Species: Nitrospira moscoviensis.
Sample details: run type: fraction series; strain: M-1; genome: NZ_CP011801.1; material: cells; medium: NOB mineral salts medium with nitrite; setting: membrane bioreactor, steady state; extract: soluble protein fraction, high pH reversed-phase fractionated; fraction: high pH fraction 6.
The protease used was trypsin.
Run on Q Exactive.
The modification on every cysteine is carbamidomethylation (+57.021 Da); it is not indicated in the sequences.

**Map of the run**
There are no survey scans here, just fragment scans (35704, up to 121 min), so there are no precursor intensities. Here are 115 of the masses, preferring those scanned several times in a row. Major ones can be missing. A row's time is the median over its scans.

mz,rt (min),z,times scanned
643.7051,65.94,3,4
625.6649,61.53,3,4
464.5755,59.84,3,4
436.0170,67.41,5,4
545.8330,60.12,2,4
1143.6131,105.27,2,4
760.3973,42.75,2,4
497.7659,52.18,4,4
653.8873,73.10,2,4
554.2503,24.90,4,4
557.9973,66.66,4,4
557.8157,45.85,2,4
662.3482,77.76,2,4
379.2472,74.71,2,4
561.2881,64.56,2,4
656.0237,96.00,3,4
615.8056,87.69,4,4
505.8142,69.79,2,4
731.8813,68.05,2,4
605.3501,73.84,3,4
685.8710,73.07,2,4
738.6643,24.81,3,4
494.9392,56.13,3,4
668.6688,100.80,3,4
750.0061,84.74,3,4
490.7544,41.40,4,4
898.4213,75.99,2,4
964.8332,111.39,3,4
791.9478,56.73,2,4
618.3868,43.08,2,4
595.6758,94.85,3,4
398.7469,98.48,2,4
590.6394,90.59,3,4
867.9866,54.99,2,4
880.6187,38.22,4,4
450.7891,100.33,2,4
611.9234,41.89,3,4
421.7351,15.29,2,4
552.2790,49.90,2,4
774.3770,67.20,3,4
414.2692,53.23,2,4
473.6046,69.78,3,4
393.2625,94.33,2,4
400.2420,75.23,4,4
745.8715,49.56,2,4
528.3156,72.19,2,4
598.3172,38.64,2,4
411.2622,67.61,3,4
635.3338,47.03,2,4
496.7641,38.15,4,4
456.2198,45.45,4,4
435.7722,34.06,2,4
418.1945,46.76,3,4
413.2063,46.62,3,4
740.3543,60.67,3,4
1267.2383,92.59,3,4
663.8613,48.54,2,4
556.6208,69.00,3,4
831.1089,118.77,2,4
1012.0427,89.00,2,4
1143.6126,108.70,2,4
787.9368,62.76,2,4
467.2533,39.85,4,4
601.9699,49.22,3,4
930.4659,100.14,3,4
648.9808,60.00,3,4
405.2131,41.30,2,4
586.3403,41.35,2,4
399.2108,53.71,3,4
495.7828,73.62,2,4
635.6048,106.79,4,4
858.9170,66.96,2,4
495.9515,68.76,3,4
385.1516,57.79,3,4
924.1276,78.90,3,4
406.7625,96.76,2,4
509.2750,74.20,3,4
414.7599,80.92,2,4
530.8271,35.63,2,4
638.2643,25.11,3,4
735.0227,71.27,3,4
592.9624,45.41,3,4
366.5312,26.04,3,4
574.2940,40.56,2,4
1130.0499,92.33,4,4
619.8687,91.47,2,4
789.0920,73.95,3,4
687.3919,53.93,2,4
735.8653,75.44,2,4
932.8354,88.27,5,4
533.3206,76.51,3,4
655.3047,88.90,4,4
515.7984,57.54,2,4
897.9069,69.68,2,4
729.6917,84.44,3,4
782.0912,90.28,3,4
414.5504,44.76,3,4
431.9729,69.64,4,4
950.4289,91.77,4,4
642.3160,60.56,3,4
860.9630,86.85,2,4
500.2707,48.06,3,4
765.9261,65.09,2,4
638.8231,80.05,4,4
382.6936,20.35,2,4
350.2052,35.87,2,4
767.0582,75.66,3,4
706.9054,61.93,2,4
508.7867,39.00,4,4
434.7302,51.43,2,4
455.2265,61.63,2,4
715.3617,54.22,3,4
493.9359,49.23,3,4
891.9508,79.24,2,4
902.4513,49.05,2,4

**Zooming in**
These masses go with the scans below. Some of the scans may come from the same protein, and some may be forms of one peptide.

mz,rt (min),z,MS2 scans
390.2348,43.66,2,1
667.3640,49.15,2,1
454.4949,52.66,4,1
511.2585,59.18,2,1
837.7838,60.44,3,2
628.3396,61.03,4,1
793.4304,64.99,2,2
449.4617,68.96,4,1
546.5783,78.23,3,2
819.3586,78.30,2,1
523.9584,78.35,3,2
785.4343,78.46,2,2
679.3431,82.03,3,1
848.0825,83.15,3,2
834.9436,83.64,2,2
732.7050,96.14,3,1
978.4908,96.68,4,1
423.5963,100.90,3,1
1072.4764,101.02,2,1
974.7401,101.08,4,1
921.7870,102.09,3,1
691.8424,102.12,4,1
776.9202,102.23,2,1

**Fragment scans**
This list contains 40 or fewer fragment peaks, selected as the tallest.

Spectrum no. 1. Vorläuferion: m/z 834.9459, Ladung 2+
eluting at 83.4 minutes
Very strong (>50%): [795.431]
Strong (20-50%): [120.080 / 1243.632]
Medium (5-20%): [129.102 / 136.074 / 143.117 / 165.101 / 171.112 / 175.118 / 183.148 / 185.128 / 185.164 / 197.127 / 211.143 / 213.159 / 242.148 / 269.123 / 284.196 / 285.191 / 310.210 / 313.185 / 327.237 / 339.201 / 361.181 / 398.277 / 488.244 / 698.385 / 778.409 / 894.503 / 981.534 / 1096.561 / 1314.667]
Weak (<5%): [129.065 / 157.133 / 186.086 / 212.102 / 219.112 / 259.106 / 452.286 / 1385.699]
Possible peptides:
  LGLAAFDSVPPLPSER: 0.99
Fragment matches: {"y1": 175.118, "y4": 488.244, "y6": 698.385, "y7": 795.431, "y8": 894.503, "y9": 981.534, "y10": 1096.561, "y11": 1243.632, "y12": 1314.667, "y13": 1385.699, "y15(2+)": 778.409, "b2": 171.112, "b3": 284.196, "a2": 143.117, "internal LA-CO": 157.133, "internal PL-CO": 183.148, "internal LA": 185.128, "internal VP": 197.127, "internal PL": 211.143, "internal AF": 219.112, "internal GLA": 242.148, "internal GLAA": 313.185, "imm. F": 120.080}

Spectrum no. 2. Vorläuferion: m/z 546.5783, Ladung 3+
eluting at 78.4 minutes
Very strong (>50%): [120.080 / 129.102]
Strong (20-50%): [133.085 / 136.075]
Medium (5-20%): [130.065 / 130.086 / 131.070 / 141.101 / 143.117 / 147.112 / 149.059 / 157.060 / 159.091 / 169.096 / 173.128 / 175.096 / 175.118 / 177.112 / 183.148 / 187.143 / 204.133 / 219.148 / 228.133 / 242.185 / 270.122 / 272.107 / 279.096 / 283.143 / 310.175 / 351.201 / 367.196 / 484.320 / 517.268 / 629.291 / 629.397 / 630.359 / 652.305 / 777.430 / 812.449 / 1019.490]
Possible peptides:
  VFYDAEHFFDGYK: 0.90
Fragment matches: {"y1": 147.112, "y2": 310.175, "y3": 367.196, "y5": 629.291, "y1-H2O": 129.102, "y1-NH3": 130.086, "a2": 219.148, "imm. F": 120.080, "imm. Y": 136.075}

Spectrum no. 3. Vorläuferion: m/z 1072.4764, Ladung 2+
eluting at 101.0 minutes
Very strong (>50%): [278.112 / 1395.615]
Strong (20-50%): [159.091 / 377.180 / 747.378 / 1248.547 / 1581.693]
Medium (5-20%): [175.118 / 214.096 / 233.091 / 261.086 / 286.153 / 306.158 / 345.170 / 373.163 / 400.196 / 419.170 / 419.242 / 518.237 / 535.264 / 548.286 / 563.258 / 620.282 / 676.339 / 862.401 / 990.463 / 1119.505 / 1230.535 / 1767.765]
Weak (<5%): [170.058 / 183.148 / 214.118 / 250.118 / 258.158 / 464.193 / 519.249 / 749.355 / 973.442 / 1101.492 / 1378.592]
Possible peptides:
  YNVWWFEEQDAQELMR: 0.99
Fragment matches: {"y1": 175.118, "y2": 306.158, "y3": 419.242, "y4": 548.286, "y5": 676.339, "y6": 747.378, "y7": 862.401, "y8": 990.463, "y9": 1119.505, "y10": 1248.547, "y11": 1395.615, "y12": 1581.693, "y13": 1767.765, "b2": 278.112, "b3": 377.180, "b4": 563.258, "y8-NH3": 973.442, "y9-H2O": 1101.492, "y10-H2O": 1230.535, "y11-NH3": 1378.592, "b2-NH3": 261.086, "a2": 250.118, "a4": 535.264, "internal NV": 214.118, "internal VW-CO": 258.158, "internal VW": 286.153, "internal WW-CO": 345.170, "internal WW": 373.163, "internal NVW": 400.196, "imm. W": 159.091}

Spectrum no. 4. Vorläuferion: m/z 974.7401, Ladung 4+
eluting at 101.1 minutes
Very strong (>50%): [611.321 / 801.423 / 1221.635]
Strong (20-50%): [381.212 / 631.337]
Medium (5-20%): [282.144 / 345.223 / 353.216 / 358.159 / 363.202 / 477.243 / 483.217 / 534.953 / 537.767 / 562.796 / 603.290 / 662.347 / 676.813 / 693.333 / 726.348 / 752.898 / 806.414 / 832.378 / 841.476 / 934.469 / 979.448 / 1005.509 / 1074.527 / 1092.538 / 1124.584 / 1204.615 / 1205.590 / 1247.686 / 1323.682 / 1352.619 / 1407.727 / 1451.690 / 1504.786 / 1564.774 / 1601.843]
Possible peptides:
  ALAHQGDLQASMEVLEDAVTVNPPSVPPAMTHLELGR selected as M+2: 0.85
  something unlisted: 0.15
Fragment matches: {"y3": 345.223, "y10": 1124.584, "y10(2+)": 562.796, "y11": 1221.635, "y11(2+)": 611.321, "y13": 1407.727, "y14": 1504.786, "y14(2+)": 752.898, "y15": 1601.843, "y15(2+)": 801.423, "b7": 693.333, "b8": 806.414, "b9": 934.469, "b10": 1005.509, "b11": 1092.538, "b13": 1352.619, "b13(2+)": 676.813, "b14": 1451.690, "b14(2+)": 726.348, "b15": 1564.774, "y11-NH3": 1204.615, "b11-H2O": 1074.527, "b11-H2O(2+)": 537.767, "b12-H2O(2+)": 603.290, "internal PPS": 282.144, "internal LED": 358.159, "internal PPSV": 381.212}

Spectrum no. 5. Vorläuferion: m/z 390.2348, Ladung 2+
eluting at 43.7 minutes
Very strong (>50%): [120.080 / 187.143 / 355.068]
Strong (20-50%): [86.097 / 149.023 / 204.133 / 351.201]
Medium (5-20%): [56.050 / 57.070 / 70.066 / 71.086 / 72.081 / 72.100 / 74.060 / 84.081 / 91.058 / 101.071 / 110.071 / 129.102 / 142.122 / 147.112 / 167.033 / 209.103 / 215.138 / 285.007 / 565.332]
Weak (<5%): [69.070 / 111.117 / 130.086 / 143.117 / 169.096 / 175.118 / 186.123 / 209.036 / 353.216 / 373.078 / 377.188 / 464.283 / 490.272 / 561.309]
Possible peptides:
  TITLFGK: 0.99
Fragment matches: {"y1": 147.112, "y2": 204.133, "y3": 351.201, "y4": 464.283, "y5": 565.332, "b2": 215.138, "y1-H2O": 129.102, "y1-NH3": 130.086, "y2-H2O": 186.123, "a1": 74.060, "a2": 187.143, "imm. K-NH3": 84.081, "imm. L/I": 86.097, "imm. F": 120.080}

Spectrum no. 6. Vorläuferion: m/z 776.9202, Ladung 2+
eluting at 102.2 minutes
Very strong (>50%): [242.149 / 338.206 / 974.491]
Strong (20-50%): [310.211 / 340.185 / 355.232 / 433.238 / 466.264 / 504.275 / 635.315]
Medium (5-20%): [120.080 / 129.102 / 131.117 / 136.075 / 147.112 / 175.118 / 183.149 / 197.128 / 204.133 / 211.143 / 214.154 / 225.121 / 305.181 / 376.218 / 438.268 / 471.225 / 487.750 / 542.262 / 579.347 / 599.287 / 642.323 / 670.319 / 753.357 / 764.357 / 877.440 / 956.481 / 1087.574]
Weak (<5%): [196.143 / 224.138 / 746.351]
Possible peptides:
  (-17.03)-QIIQLPLEMAGATGK: 0.99
Fragment matches: {"y1": 147.112, "y2": 204.133, "y3": 305.181, "y4": 376.218, "y5": 433.238, "y6": 504.275, "y7": 635.315, "y8": 764.357, "y9": 877.440, "y10": 974.491, "y10(2+)": 487.750, "y11": 1087.574, "b2": 225.121, "b3": 338.206, "b4": 466.264, "b5": 579.347, "y1-H2O": 129.102, "y8-H2O": 746.351, "y10-H2O": 956.481, "a2": 197.128, "a3": 310.211, "a4": 438.268, "internal LP-CO": 183.149, "internal LP": 211.143, "internal IQ-CO": 214.154, "internal IQ": 242.149, "internal PLE": 340.185, "internal IIQ": 355.232, "internal PLEM": 471.225, "internal PLEMA": 542.262, "internal PLEMAG": 599.287}

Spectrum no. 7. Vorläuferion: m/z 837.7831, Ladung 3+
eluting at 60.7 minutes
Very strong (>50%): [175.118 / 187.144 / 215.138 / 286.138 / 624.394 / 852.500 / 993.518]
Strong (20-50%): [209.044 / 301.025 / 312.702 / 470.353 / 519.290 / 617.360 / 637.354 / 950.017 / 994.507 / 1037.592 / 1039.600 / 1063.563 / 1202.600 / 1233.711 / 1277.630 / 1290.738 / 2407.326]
Possible peptides:
  VGEVVEHTAAVGAGPVNALDHALRK selected as M+1: 0.90
Fragment matches: {"y5": 624.394, "y5(2+)": 312.702, "y7": 852.500, "y9": 1037.592, "y9(2+)": 519.290, "y11": 1233.711, "y11(2+)": 617.360, "y12": 1290.738, "y21(2+)": 1063.563, "b3": 286.138, "b10": 993.518, "b14": 1277.630, "y12-NH3(2+)": 637.354, "b13-H2O": 1202.600}

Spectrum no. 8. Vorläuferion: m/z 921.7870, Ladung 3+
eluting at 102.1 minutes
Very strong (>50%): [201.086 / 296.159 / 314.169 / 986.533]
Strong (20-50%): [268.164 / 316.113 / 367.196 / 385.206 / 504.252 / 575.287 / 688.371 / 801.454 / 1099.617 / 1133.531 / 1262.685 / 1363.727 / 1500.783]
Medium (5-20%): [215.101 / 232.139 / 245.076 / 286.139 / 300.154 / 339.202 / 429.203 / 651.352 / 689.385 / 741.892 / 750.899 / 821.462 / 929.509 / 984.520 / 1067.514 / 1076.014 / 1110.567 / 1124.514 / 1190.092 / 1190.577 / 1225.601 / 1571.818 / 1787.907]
Possible peptides:
  EAIAIDEAYSEAHTYLGQILASQNR: 0.99
Fragment matches: {"y4": 504.252, "y5": 575.287, "y6": 688.371, "y7": 801.454, "y8": 929.509, "y9": 986.533, "y10": 1099.617, "y11": 1262.685, "y12": 1363.727, "y13": 1500.783, "y13(2+)": 750.899, "y14": 1571.818, "y16": 1787.907, "y19(2+)": 1076.014, "y20(2+)": 1133.531, "y21(2+)": 1190.092, "y22(2+)": 1225.601, "b2": 201.086, "b3": 314.169, "b4": 385.206, "y13-H2O(2+)": 741.892, "y19-NH3(2+)": 1067.514, "b3-H2O": 296.159, "b4-H2O": 367.196, "internal DE": 245.076, "internal AID": 300.154, "internal DEA": 316.113}

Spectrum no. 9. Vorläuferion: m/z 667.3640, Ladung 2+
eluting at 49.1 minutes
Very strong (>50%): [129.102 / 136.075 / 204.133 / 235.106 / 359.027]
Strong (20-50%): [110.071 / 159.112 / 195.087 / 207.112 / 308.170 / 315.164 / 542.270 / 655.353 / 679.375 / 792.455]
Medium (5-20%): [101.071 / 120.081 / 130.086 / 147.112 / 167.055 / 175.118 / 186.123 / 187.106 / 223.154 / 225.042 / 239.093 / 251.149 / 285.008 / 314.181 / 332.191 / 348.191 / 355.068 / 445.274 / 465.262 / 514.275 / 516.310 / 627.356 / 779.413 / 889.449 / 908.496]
Possible peptides:
  YALGHIYALQGK: 0.99
Fragment matches: {"y1": 147.112, "y2": 204.133, "y3": 332.191, "y4": 445.274, "y5": 516.310, "y6": 679.375, "y7": 792.455, "y8(2+)": 465.262, "b2": 235.106, "b3": 348.191, "b5": 542.270, "b6": 655.353, "b8": 889.449, "y1-H2O": 129.102, "y1-NH3": 130.086, "y2-H2O": 186.123, "y2-NH3": 187.106, "y3-H2O": 314.181, "y3-NH3": 315.164, "a2": 207.112, "a5": 514.275, "a6": 627.356, "internal GH": 195.087, "internal HI-CO": 223.154, "internal HI": 251.149, "internal LGH": 308.170, "imm. Q": 101.071, "imm. H": 110.071, "imm. Y": 136.075}

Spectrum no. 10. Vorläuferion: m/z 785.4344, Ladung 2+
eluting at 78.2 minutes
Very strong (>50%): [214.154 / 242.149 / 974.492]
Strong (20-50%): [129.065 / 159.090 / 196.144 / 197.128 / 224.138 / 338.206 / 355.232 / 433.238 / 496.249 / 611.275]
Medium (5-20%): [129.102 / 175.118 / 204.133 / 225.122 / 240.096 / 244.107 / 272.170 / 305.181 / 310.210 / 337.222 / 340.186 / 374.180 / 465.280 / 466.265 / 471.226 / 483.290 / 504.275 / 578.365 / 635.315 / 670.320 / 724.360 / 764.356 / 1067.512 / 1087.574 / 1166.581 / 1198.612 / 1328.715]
Relative to scan 6, the neutral mass is about 17.03 Da heavier. Shared peaks include that scan's y2, y3, y5, y6, y7, y8, y10 and y11. Moved by the same mass: scan 6's b2 to 242.149, b3 to 355.232, b4 to 483.290.
Possible peptides:
  QIIQLPLEMAGATGK: 0.99
Fragment matches: {"y2": 204.133, "y3": 305.181, "y5": 433.238, "y6": 504.275, "y7": 635.315, "y8": 764.356, "y10": 974.492, "y11": 1087.574, "y13": 1328.715, "b2": 242.149, "b3": 355.232, "b4": 483.290, "y1-H2O": 129.102, "y12-NH3": 1198.612, "b2-H2O": 224.138, "b2-NH3": 225.122, "b3-H2O": 337.222, "b3-NH3": 338.206, "b4-H2O": 465.280, "b4-NH3": 466.265, "b5-H2O": 578.365, "a2": 214.154, "internal AG": 129.065, "internal PLE": 340.186, "internal PLEM": 471.226}

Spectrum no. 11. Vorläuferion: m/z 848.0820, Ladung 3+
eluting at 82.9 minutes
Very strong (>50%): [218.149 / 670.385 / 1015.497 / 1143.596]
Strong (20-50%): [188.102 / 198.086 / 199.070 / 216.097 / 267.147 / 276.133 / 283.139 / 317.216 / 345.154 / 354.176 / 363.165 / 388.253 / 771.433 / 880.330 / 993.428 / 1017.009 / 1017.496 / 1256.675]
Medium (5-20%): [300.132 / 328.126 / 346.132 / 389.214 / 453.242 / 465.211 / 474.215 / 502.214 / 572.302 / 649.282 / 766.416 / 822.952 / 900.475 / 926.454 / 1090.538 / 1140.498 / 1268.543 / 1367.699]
Possible peptides:
  QSFFGSEDLFQIKDETPGQAVAK: 0.99
Fragment matches: {"y2": 218.149, "y3": 317.216, "y4": 388.253, "y7": 670.385, "y8": 771.433, "y9": 900.475, "y10": 1015.497, "y11": 1143.596, "y11(2+)": 572.302, "y12": 1256.675, "y15(2+)": 822.952, "y19(2+)": 1017.009, "y20(2+)": 1090.538, "b2": 216.097, "b3": 363.165, "y13-NH3": 1367.699, "b2-H2O": 198.086, "b2-NH3": 199.070, "b3-H2O": 345.154, "b9-H2O": 993.428, "b10-H2O": 1140.498, "b11-H2O": 1268.543, "a2": 188.102, "internal FQ": 276.133, "internal PGQ": 283.139, "internal PGQA": 354.176, "internal LFQ": 389.214, "internal PGQAV": 453.242, "internal KDET": 474.215}

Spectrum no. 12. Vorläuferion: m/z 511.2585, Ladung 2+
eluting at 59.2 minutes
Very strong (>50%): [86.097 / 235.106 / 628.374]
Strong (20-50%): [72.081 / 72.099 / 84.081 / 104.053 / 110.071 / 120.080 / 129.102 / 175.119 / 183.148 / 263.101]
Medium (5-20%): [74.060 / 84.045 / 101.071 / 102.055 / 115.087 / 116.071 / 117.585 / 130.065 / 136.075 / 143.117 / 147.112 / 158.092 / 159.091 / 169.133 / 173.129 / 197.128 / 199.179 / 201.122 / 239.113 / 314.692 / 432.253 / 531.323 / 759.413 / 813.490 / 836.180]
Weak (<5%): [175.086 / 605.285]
Possible peptides:
  DFMPVSGLR: 0.99
Fragment matches: {"y1": 175.119, "y4": 432.253, "y5": 531.323, "y6": 628.374, "y6(2+)": 314.692, "y7": 759.413, "b2": 263.101, "y1-NH3": 158.092, "a2": 235.106, "internal PV-CO": 169.133, "internal PV": 197.128, "imm. V": 72.081, "imm. L/I": 86.097, "imm. M": 104.053, "imm. F": 120.080}

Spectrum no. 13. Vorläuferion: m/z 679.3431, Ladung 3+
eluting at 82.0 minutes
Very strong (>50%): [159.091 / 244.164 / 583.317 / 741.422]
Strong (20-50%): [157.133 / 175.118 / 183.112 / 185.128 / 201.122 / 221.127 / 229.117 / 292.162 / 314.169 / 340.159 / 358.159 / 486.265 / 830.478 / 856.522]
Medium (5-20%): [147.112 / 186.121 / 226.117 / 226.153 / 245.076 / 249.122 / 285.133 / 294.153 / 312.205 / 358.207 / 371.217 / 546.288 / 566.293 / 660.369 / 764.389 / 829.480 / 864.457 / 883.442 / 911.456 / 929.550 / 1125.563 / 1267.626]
Possible peptides:
  LDELGVHFIEGGWPGANPK: 0.99
Fragment matches: {"y1": 147.112, "y2": 244.164, "y3": 358.207, "y5": 486.265, "y6": 583.317, "y6(2+)": 292.162, "y9": 883.442, "y11": 1125.563, "b2": 229.117, "b3": 358.159, "b7": 764.389, "b8": 911.456, "b12": 1267.626, "y2-H2O": 226.153, "y6-NH3": 566.293, "a2": 201.122, "internal PGA": 226.117, "internal DE": 245.076, "internal HF": 285.133, "internal GVH": 294.153, "internal PGAN": 340.159, "imm. W": 159.091}

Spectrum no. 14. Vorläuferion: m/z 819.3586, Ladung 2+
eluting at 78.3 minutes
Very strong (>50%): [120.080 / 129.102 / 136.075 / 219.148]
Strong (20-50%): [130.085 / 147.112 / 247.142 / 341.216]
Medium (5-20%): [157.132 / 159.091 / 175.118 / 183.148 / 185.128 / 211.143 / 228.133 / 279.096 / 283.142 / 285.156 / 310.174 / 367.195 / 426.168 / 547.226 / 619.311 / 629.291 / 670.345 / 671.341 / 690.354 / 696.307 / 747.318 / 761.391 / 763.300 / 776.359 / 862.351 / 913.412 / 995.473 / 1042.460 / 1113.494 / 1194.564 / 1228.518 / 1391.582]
The same neutral mass as scan 2, at another charge and at about the same time. The peaks in common include scan 2's y1, y2, y3 and y5.
Possible peptides:
  VFYDAEHFFDGYK: 0.90
Fragment matches: {"y1": 147.112, "y2": 310.174, "y3": 367.195, "y5": 629.291, "y6": 776.359, "y7": 913.412, "y8": 1042.460, "y9": 1113.494, "y10": 1228.518, "y11": 1391.582, "b2": 247.142, "y1-H2O": 129.102, "y1-NH3": 130.085, "a2": 219.148, "internal YD": 279.096, "internal HFFD": 547.226, "imm. F": 120.080, "imm. Y": 136.075}

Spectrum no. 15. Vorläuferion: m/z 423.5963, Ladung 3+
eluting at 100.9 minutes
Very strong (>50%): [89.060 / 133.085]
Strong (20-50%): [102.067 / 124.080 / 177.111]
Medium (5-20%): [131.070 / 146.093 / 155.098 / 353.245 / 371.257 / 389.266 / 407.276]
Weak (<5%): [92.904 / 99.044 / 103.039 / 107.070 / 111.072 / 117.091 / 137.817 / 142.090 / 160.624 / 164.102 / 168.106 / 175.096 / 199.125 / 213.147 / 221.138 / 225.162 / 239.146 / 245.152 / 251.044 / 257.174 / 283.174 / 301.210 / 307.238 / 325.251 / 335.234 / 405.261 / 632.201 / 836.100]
Possible peptides:
  VLNRATAAALIR: 0.45
  something unlisted: 0.55
Fragment matches: none

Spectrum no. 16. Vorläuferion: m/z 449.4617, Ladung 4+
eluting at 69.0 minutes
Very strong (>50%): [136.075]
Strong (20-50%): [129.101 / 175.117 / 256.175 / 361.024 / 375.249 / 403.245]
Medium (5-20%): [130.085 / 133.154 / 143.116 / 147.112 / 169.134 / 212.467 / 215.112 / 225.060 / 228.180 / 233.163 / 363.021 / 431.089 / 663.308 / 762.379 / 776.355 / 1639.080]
Possible peptides:
  RVFYDAEHFFDGYK selected as M+1: 0.75
  something unlisted: 0.25
Fragment matches: {"y1": 147.112, "y6": 776.355, "b2": 256.175, "b3": 403.245, "y1-H2O": 129.101, "y1-NH3": 130.085, "a2": 228.180, "a3": 375.249, "imm. Y": 136.075}

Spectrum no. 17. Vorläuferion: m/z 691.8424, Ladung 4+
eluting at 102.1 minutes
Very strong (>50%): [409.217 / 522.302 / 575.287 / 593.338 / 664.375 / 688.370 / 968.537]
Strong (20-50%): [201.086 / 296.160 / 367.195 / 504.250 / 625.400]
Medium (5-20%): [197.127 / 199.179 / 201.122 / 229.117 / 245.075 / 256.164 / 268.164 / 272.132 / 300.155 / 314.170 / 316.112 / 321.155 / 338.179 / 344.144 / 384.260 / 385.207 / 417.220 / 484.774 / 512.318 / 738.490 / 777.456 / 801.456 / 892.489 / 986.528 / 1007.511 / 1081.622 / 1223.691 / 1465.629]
Possible peptides:
  EAIAIDEAYSEAHTYLGQILASQNR selected as M+1: 0.90
Fragment matches: {"y3": 417.220, "y4": 504.250, "y5": 575.287, "y6": 688.370, "y7": 801.456, "y9": 986.528, "b2": 201.086, "b3": 314.170, "b4": 385.207, "y2-NH3": 272.132, "b3-H2O": 296.160, "b4-H2O": 367.195, "internal ID-CO": 201.122, "internal ID": 229.117, "internal DE": 245.075, "internal AIA": 256.164, "internal AID": 300.155, "internal DEA": 316.112}

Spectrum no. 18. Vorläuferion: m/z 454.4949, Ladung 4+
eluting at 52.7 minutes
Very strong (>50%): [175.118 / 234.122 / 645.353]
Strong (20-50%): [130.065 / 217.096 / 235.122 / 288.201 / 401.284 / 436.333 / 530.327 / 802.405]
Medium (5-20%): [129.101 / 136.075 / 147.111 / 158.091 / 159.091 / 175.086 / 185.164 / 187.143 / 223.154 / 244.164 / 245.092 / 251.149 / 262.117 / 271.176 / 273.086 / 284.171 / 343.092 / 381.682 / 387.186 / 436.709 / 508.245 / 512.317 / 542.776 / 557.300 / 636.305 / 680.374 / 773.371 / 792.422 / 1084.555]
Possible peptides:
  IQAAPHLPTLHQFADR: 0.90
Fragment matches: {"y1": 175.118, "y4": 508.245, "y5": 636.305, "y6": 773.371, "y6(2+)": 387.186, "y9": 1084.555, "y9(2+)": 542.776, "y1-NH3": 158.091, "b12-H2O(2+)": 645.353}

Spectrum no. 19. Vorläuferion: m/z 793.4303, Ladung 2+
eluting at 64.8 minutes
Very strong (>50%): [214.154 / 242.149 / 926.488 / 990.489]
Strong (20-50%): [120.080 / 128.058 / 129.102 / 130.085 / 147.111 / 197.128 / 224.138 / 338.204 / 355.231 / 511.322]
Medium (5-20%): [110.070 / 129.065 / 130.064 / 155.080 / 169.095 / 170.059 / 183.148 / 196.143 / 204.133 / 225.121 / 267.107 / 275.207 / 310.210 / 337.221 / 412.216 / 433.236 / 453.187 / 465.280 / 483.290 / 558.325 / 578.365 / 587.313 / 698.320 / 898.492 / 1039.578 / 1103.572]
Relative to scan 10, the neutral mass is about 15.99 Da heavier. Shared peaks include scan 10's b2, b3, b4, y2 and y5. Moved by the same mass: that scan's y10 to 990.489, y11 to 1103.572.
Possible peptides:
  QIIQLPLEM(+15.99)AGATGK: 0.99
Fragment matches: {"y1": 147.111, "y2": 204.133, "y5": 433.236, "y10": 990.489, "y11": 1103.572, "b2": 242.149, "b3": 355.231, "b4": 483.290, "y1-H2O": 129.102, "y1-NH3": 130.085, "y7-CH4SO": 587.313, "y10-CH4SO": 926.488, "y11-CH4SO": 1039.578, "b2-H2O": 224.138, "b2-NH3": 225.121, "b3-H2O": 337.221, "b3-NH3": 338.204, "b4-H2O": 465.280, "b5-H2O": 578.365, "a2": 214.154, "internal AG": 129.065}

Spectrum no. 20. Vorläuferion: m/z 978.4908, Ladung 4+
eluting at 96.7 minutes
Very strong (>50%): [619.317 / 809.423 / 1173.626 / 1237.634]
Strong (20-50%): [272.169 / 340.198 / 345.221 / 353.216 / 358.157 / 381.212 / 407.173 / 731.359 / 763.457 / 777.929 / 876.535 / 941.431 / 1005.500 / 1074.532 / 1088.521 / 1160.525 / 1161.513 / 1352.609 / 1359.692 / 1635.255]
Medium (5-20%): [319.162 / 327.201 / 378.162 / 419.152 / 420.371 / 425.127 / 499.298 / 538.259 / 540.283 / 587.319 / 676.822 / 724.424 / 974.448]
Possible peptides:
  ALAHQGDLQASMEVLEDAVTVNPPSVPPAM(+15.99)THLELGR selected as M+1: 0.55
  something unlisted: 0.45
Fragment matches: {"y3": 345.221, "y6": 724.424, "y11": 1237.634, "y11(2+)": 619.317, "y15(2+)": 809.423, "b10": 1005.500, "b13": 1352.609, "b13(2+)": 676.822, "y11-CH4SO": 1173.626, "y11-CH4SO(2+)": 587.319, "b11-H2O": 1074.532, "b11-NH3(2+)": 538.259, "internal LED": 358.157, "internal PPSV": 381.212}

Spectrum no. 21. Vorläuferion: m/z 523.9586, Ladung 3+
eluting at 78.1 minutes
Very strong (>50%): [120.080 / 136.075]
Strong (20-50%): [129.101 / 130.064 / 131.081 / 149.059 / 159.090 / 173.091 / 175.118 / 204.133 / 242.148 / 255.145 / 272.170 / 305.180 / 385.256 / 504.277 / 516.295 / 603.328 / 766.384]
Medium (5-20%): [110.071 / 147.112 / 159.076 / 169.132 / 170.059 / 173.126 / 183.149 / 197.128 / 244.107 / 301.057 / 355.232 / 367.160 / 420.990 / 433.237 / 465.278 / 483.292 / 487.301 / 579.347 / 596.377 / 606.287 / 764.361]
The same neutral mass as scan 10, at another charge and at about the same time. The peaks in common include that scan's b2, b3, b4, y2, y3, y5, y6 and y8.
Possible peptides:
  QIIQLPLEMAGATGK: 0.99
Fragment matches: {"y1": 147.112, "y2": 204.133, "y3": 305.180, "y5": 433.237, "y6": 504.277, "y8": 764.361, "b2": 242.148, "b3": 355.232, "b4": 483.292, "b5": 596.377, "y1-H2O": 129.101, "b4-H2O": 465.278, "b5-NH3": 579.347}
Probable co-eluting peptide: GTGWVTAEYSMLPR (3+), giving b2 159.076, y1 175.118, y2 272.170, y3 385.256, y4 516.295, y5 603.328, y6 766.384

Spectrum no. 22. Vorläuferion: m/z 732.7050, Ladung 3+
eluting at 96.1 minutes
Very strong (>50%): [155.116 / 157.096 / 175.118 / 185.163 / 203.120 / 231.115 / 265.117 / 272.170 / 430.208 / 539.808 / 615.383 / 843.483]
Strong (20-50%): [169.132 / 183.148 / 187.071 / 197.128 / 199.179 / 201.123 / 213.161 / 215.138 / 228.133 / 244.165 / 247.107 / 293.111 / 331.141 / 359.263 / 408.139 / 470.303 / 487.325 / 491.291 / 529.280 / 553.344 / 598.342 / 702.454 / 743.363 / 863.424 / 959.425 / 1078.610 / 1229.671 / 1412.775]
Possible peptides:
  VMAQVMTIGEYEDIQQLVK selected as M+1: 0.90
Fragment matches: {"y3": 359.263, "y4": 487.325, "y4(2+)": 244.165, "y5": 615.383, "y7": 843.483, "b2": 231.115, "b4": 430.208, "b5": 529.280, "y4-NH3": 470.303, "b7-H2O": 743.363, "a2": 203.120, "internal MAQ": 331.141, "internal YED": 408.139}

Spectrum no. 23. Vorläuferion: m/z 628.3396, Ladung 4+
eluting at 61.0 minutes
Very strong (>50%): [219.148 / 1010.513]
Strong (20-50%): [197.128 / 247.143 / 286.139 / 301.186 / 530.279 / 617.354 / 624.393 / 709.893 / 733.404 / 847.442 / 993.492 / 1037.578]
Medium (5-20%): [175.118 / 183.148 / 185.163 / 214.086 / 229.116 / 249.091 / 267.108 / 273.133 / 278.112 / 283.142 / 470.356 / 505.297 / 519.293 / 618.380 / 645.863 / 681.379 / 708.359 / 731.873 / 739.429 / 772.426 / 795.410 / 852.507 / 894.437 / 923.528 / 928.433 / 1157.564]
Possible peptides:
  VGEVVEHTAAVGAGPVNALDHALRK: 0.90
Fragment matches: {"y5": 624.393, "y6": 739.429, "y6(3+)": 247.143, "y7": 852.507, "y8": 923.528, "y9": 1037.578, "y9(2+)": 519.293, "y11(2+)": 617.354, "y12(2+)": 645.863, "y13(2+)": 681.379, "y14(2+)": 709.893, "b3": 286.139, "b10": 993.492}
Probable co-eluting peptide: VFYNDLSSAIK (2+), giving y5 505.297, y6 618.380, y7 733.404, y8 847.442, y9 1010.513

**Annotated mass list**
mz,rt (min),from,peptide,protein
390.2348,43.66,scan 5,TITLFGK,Citramalate synthase (A0A0K2GIQ1)
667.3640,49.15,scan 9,YALGHIYALQGK,Putative Type IV pilus biogenesis/stability protein PilW (A0A0K2GGJ3)
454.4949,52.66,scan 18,IQAAPHLPTLHQFADR,Glutamine amidotransferase (A0A0K2G8D1)
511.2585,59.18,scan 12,DFMPVSGLR,Lipoprotein (A0A0K2GBP1)
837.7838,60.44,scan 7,VGEVVEHTAAVGAGPVNALDHALRK selected as M+1,Citramalate synthase (A0A0K2GIQ1)
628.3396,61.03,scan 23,VGEVVEHTAAVGAGPVNALDHALRK,Citramalate synthase (A0A0K2GIQ1)
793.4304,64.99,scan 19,QIIQLPLEM(+15.99)AGATGK,rpsI
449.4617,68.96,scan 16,RVFYDAEHFFDGYK selected as M+1 (uncertain),"Citramalate synthase (A0A0K2GIQ1), if the peptide is right"
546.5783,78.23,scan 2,VFYDAEHFFDGYK,Citramalate synthase (A0A0K2GIQ1)
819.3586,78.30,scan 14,VFYDAEHFFDGYK,Citramalate synthase (A0A0K2GIQ1)
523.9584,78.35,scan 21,QIIQLPLEMAGATGK,rpsI
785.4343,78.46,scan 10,QIIQLPLEMAGATGK,rpsI
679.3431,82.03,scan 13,LDELGVHFIEGGWPGANPK,Citramalate synthase (A0A0K2GIQ1)
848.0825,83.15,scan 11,QSFFGSEDLFQIKDETPGQAVAK,Lipoprotein (A0A0K2GBP1)
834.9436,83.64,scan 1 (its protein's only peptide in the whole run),LGLAAFDSVPPLPSER,Uncharacterized protein (A0A0K2GIE9) (rests on one peptide)
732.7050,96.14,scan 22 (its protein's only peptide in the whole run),VMAQVMTIGEYEDIQQLVK selected as M+1,Uncharacterized protein (A0A0K2GIE9) (rests on one peptide)
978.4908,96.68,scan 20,ALAHQGDLQASMEVLEDAVTVNPPSVPPAM(+15.99)THLELGR selected as M+1 (uncertain),"Putative Type IV pilus biogenesis/stability protein PilW (A0A0K2GGJ3), if the peptide is right"
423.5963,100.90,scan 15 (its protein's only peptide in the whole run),VLNRATAAALIR (only a guess),"rcp, if the peptide is right (rests on one peptide)"
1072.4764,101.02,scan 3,YNVWWFEEQDAQELMR,Lipoprotein (A0A0K2GBP1)
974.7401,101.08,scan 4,ALAHQGDLQASMEVLEDAVTVNPPSVPPAMTHLELGR selected as M+2,Putative Type IV pilus biogenesis/stability protein PilW (A0A0K2GGJ3)
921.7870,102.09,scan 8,EAIAIDEAYSEAHTYLGQILASQNR,Putative Type IV pilus biogenesis/stability protein PilW (A0A0K2GGJ3)
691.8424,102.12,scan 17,EAIAIDEAYSEAHTYLGQILASQNR selected as M+1,Putative Type IV pilus biogenesis/stability protein PilW (A0A0K2GGJ3)
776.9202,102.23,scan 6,(-17.03)-QIIQLPLEMAGATGK,rpsI

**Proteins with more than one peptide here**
- Scans 1 and 22: 2 peptides of Uncharacterized protein (NITMOv2_4335, A0A0K2GIE9). These scans cover residues 35-53 and 84-99 of its 104 residues.
- Scans 2, 5, 7, 13, 14 and 23: 4 peptides of Citramalate synthase (NITMOv2_4464, A0A0K2GIQ1). These scans cover residues 34-52, 99-105, 140-152 and 422-446 of its 520 residues. Scan 16 may belong here too.
- Scans 3, 11 and 12: 3 peptides of Lipoprotein (NITMOv2_1951, A0A0K2GBP1). These scans cover residues 33-41, 61-83 and 160-175 of its 211 residues.
- Scans 4, 8, 9 and 17: 3 peptides of Putative Type IV pilus biogenesis/stability protein PilW (NITMOv2_3688, A0A0K2GGJ3). These scans cover residues 83-94, 104-128 and 158-194 of its 234 residues. Scan 20 may belong here too.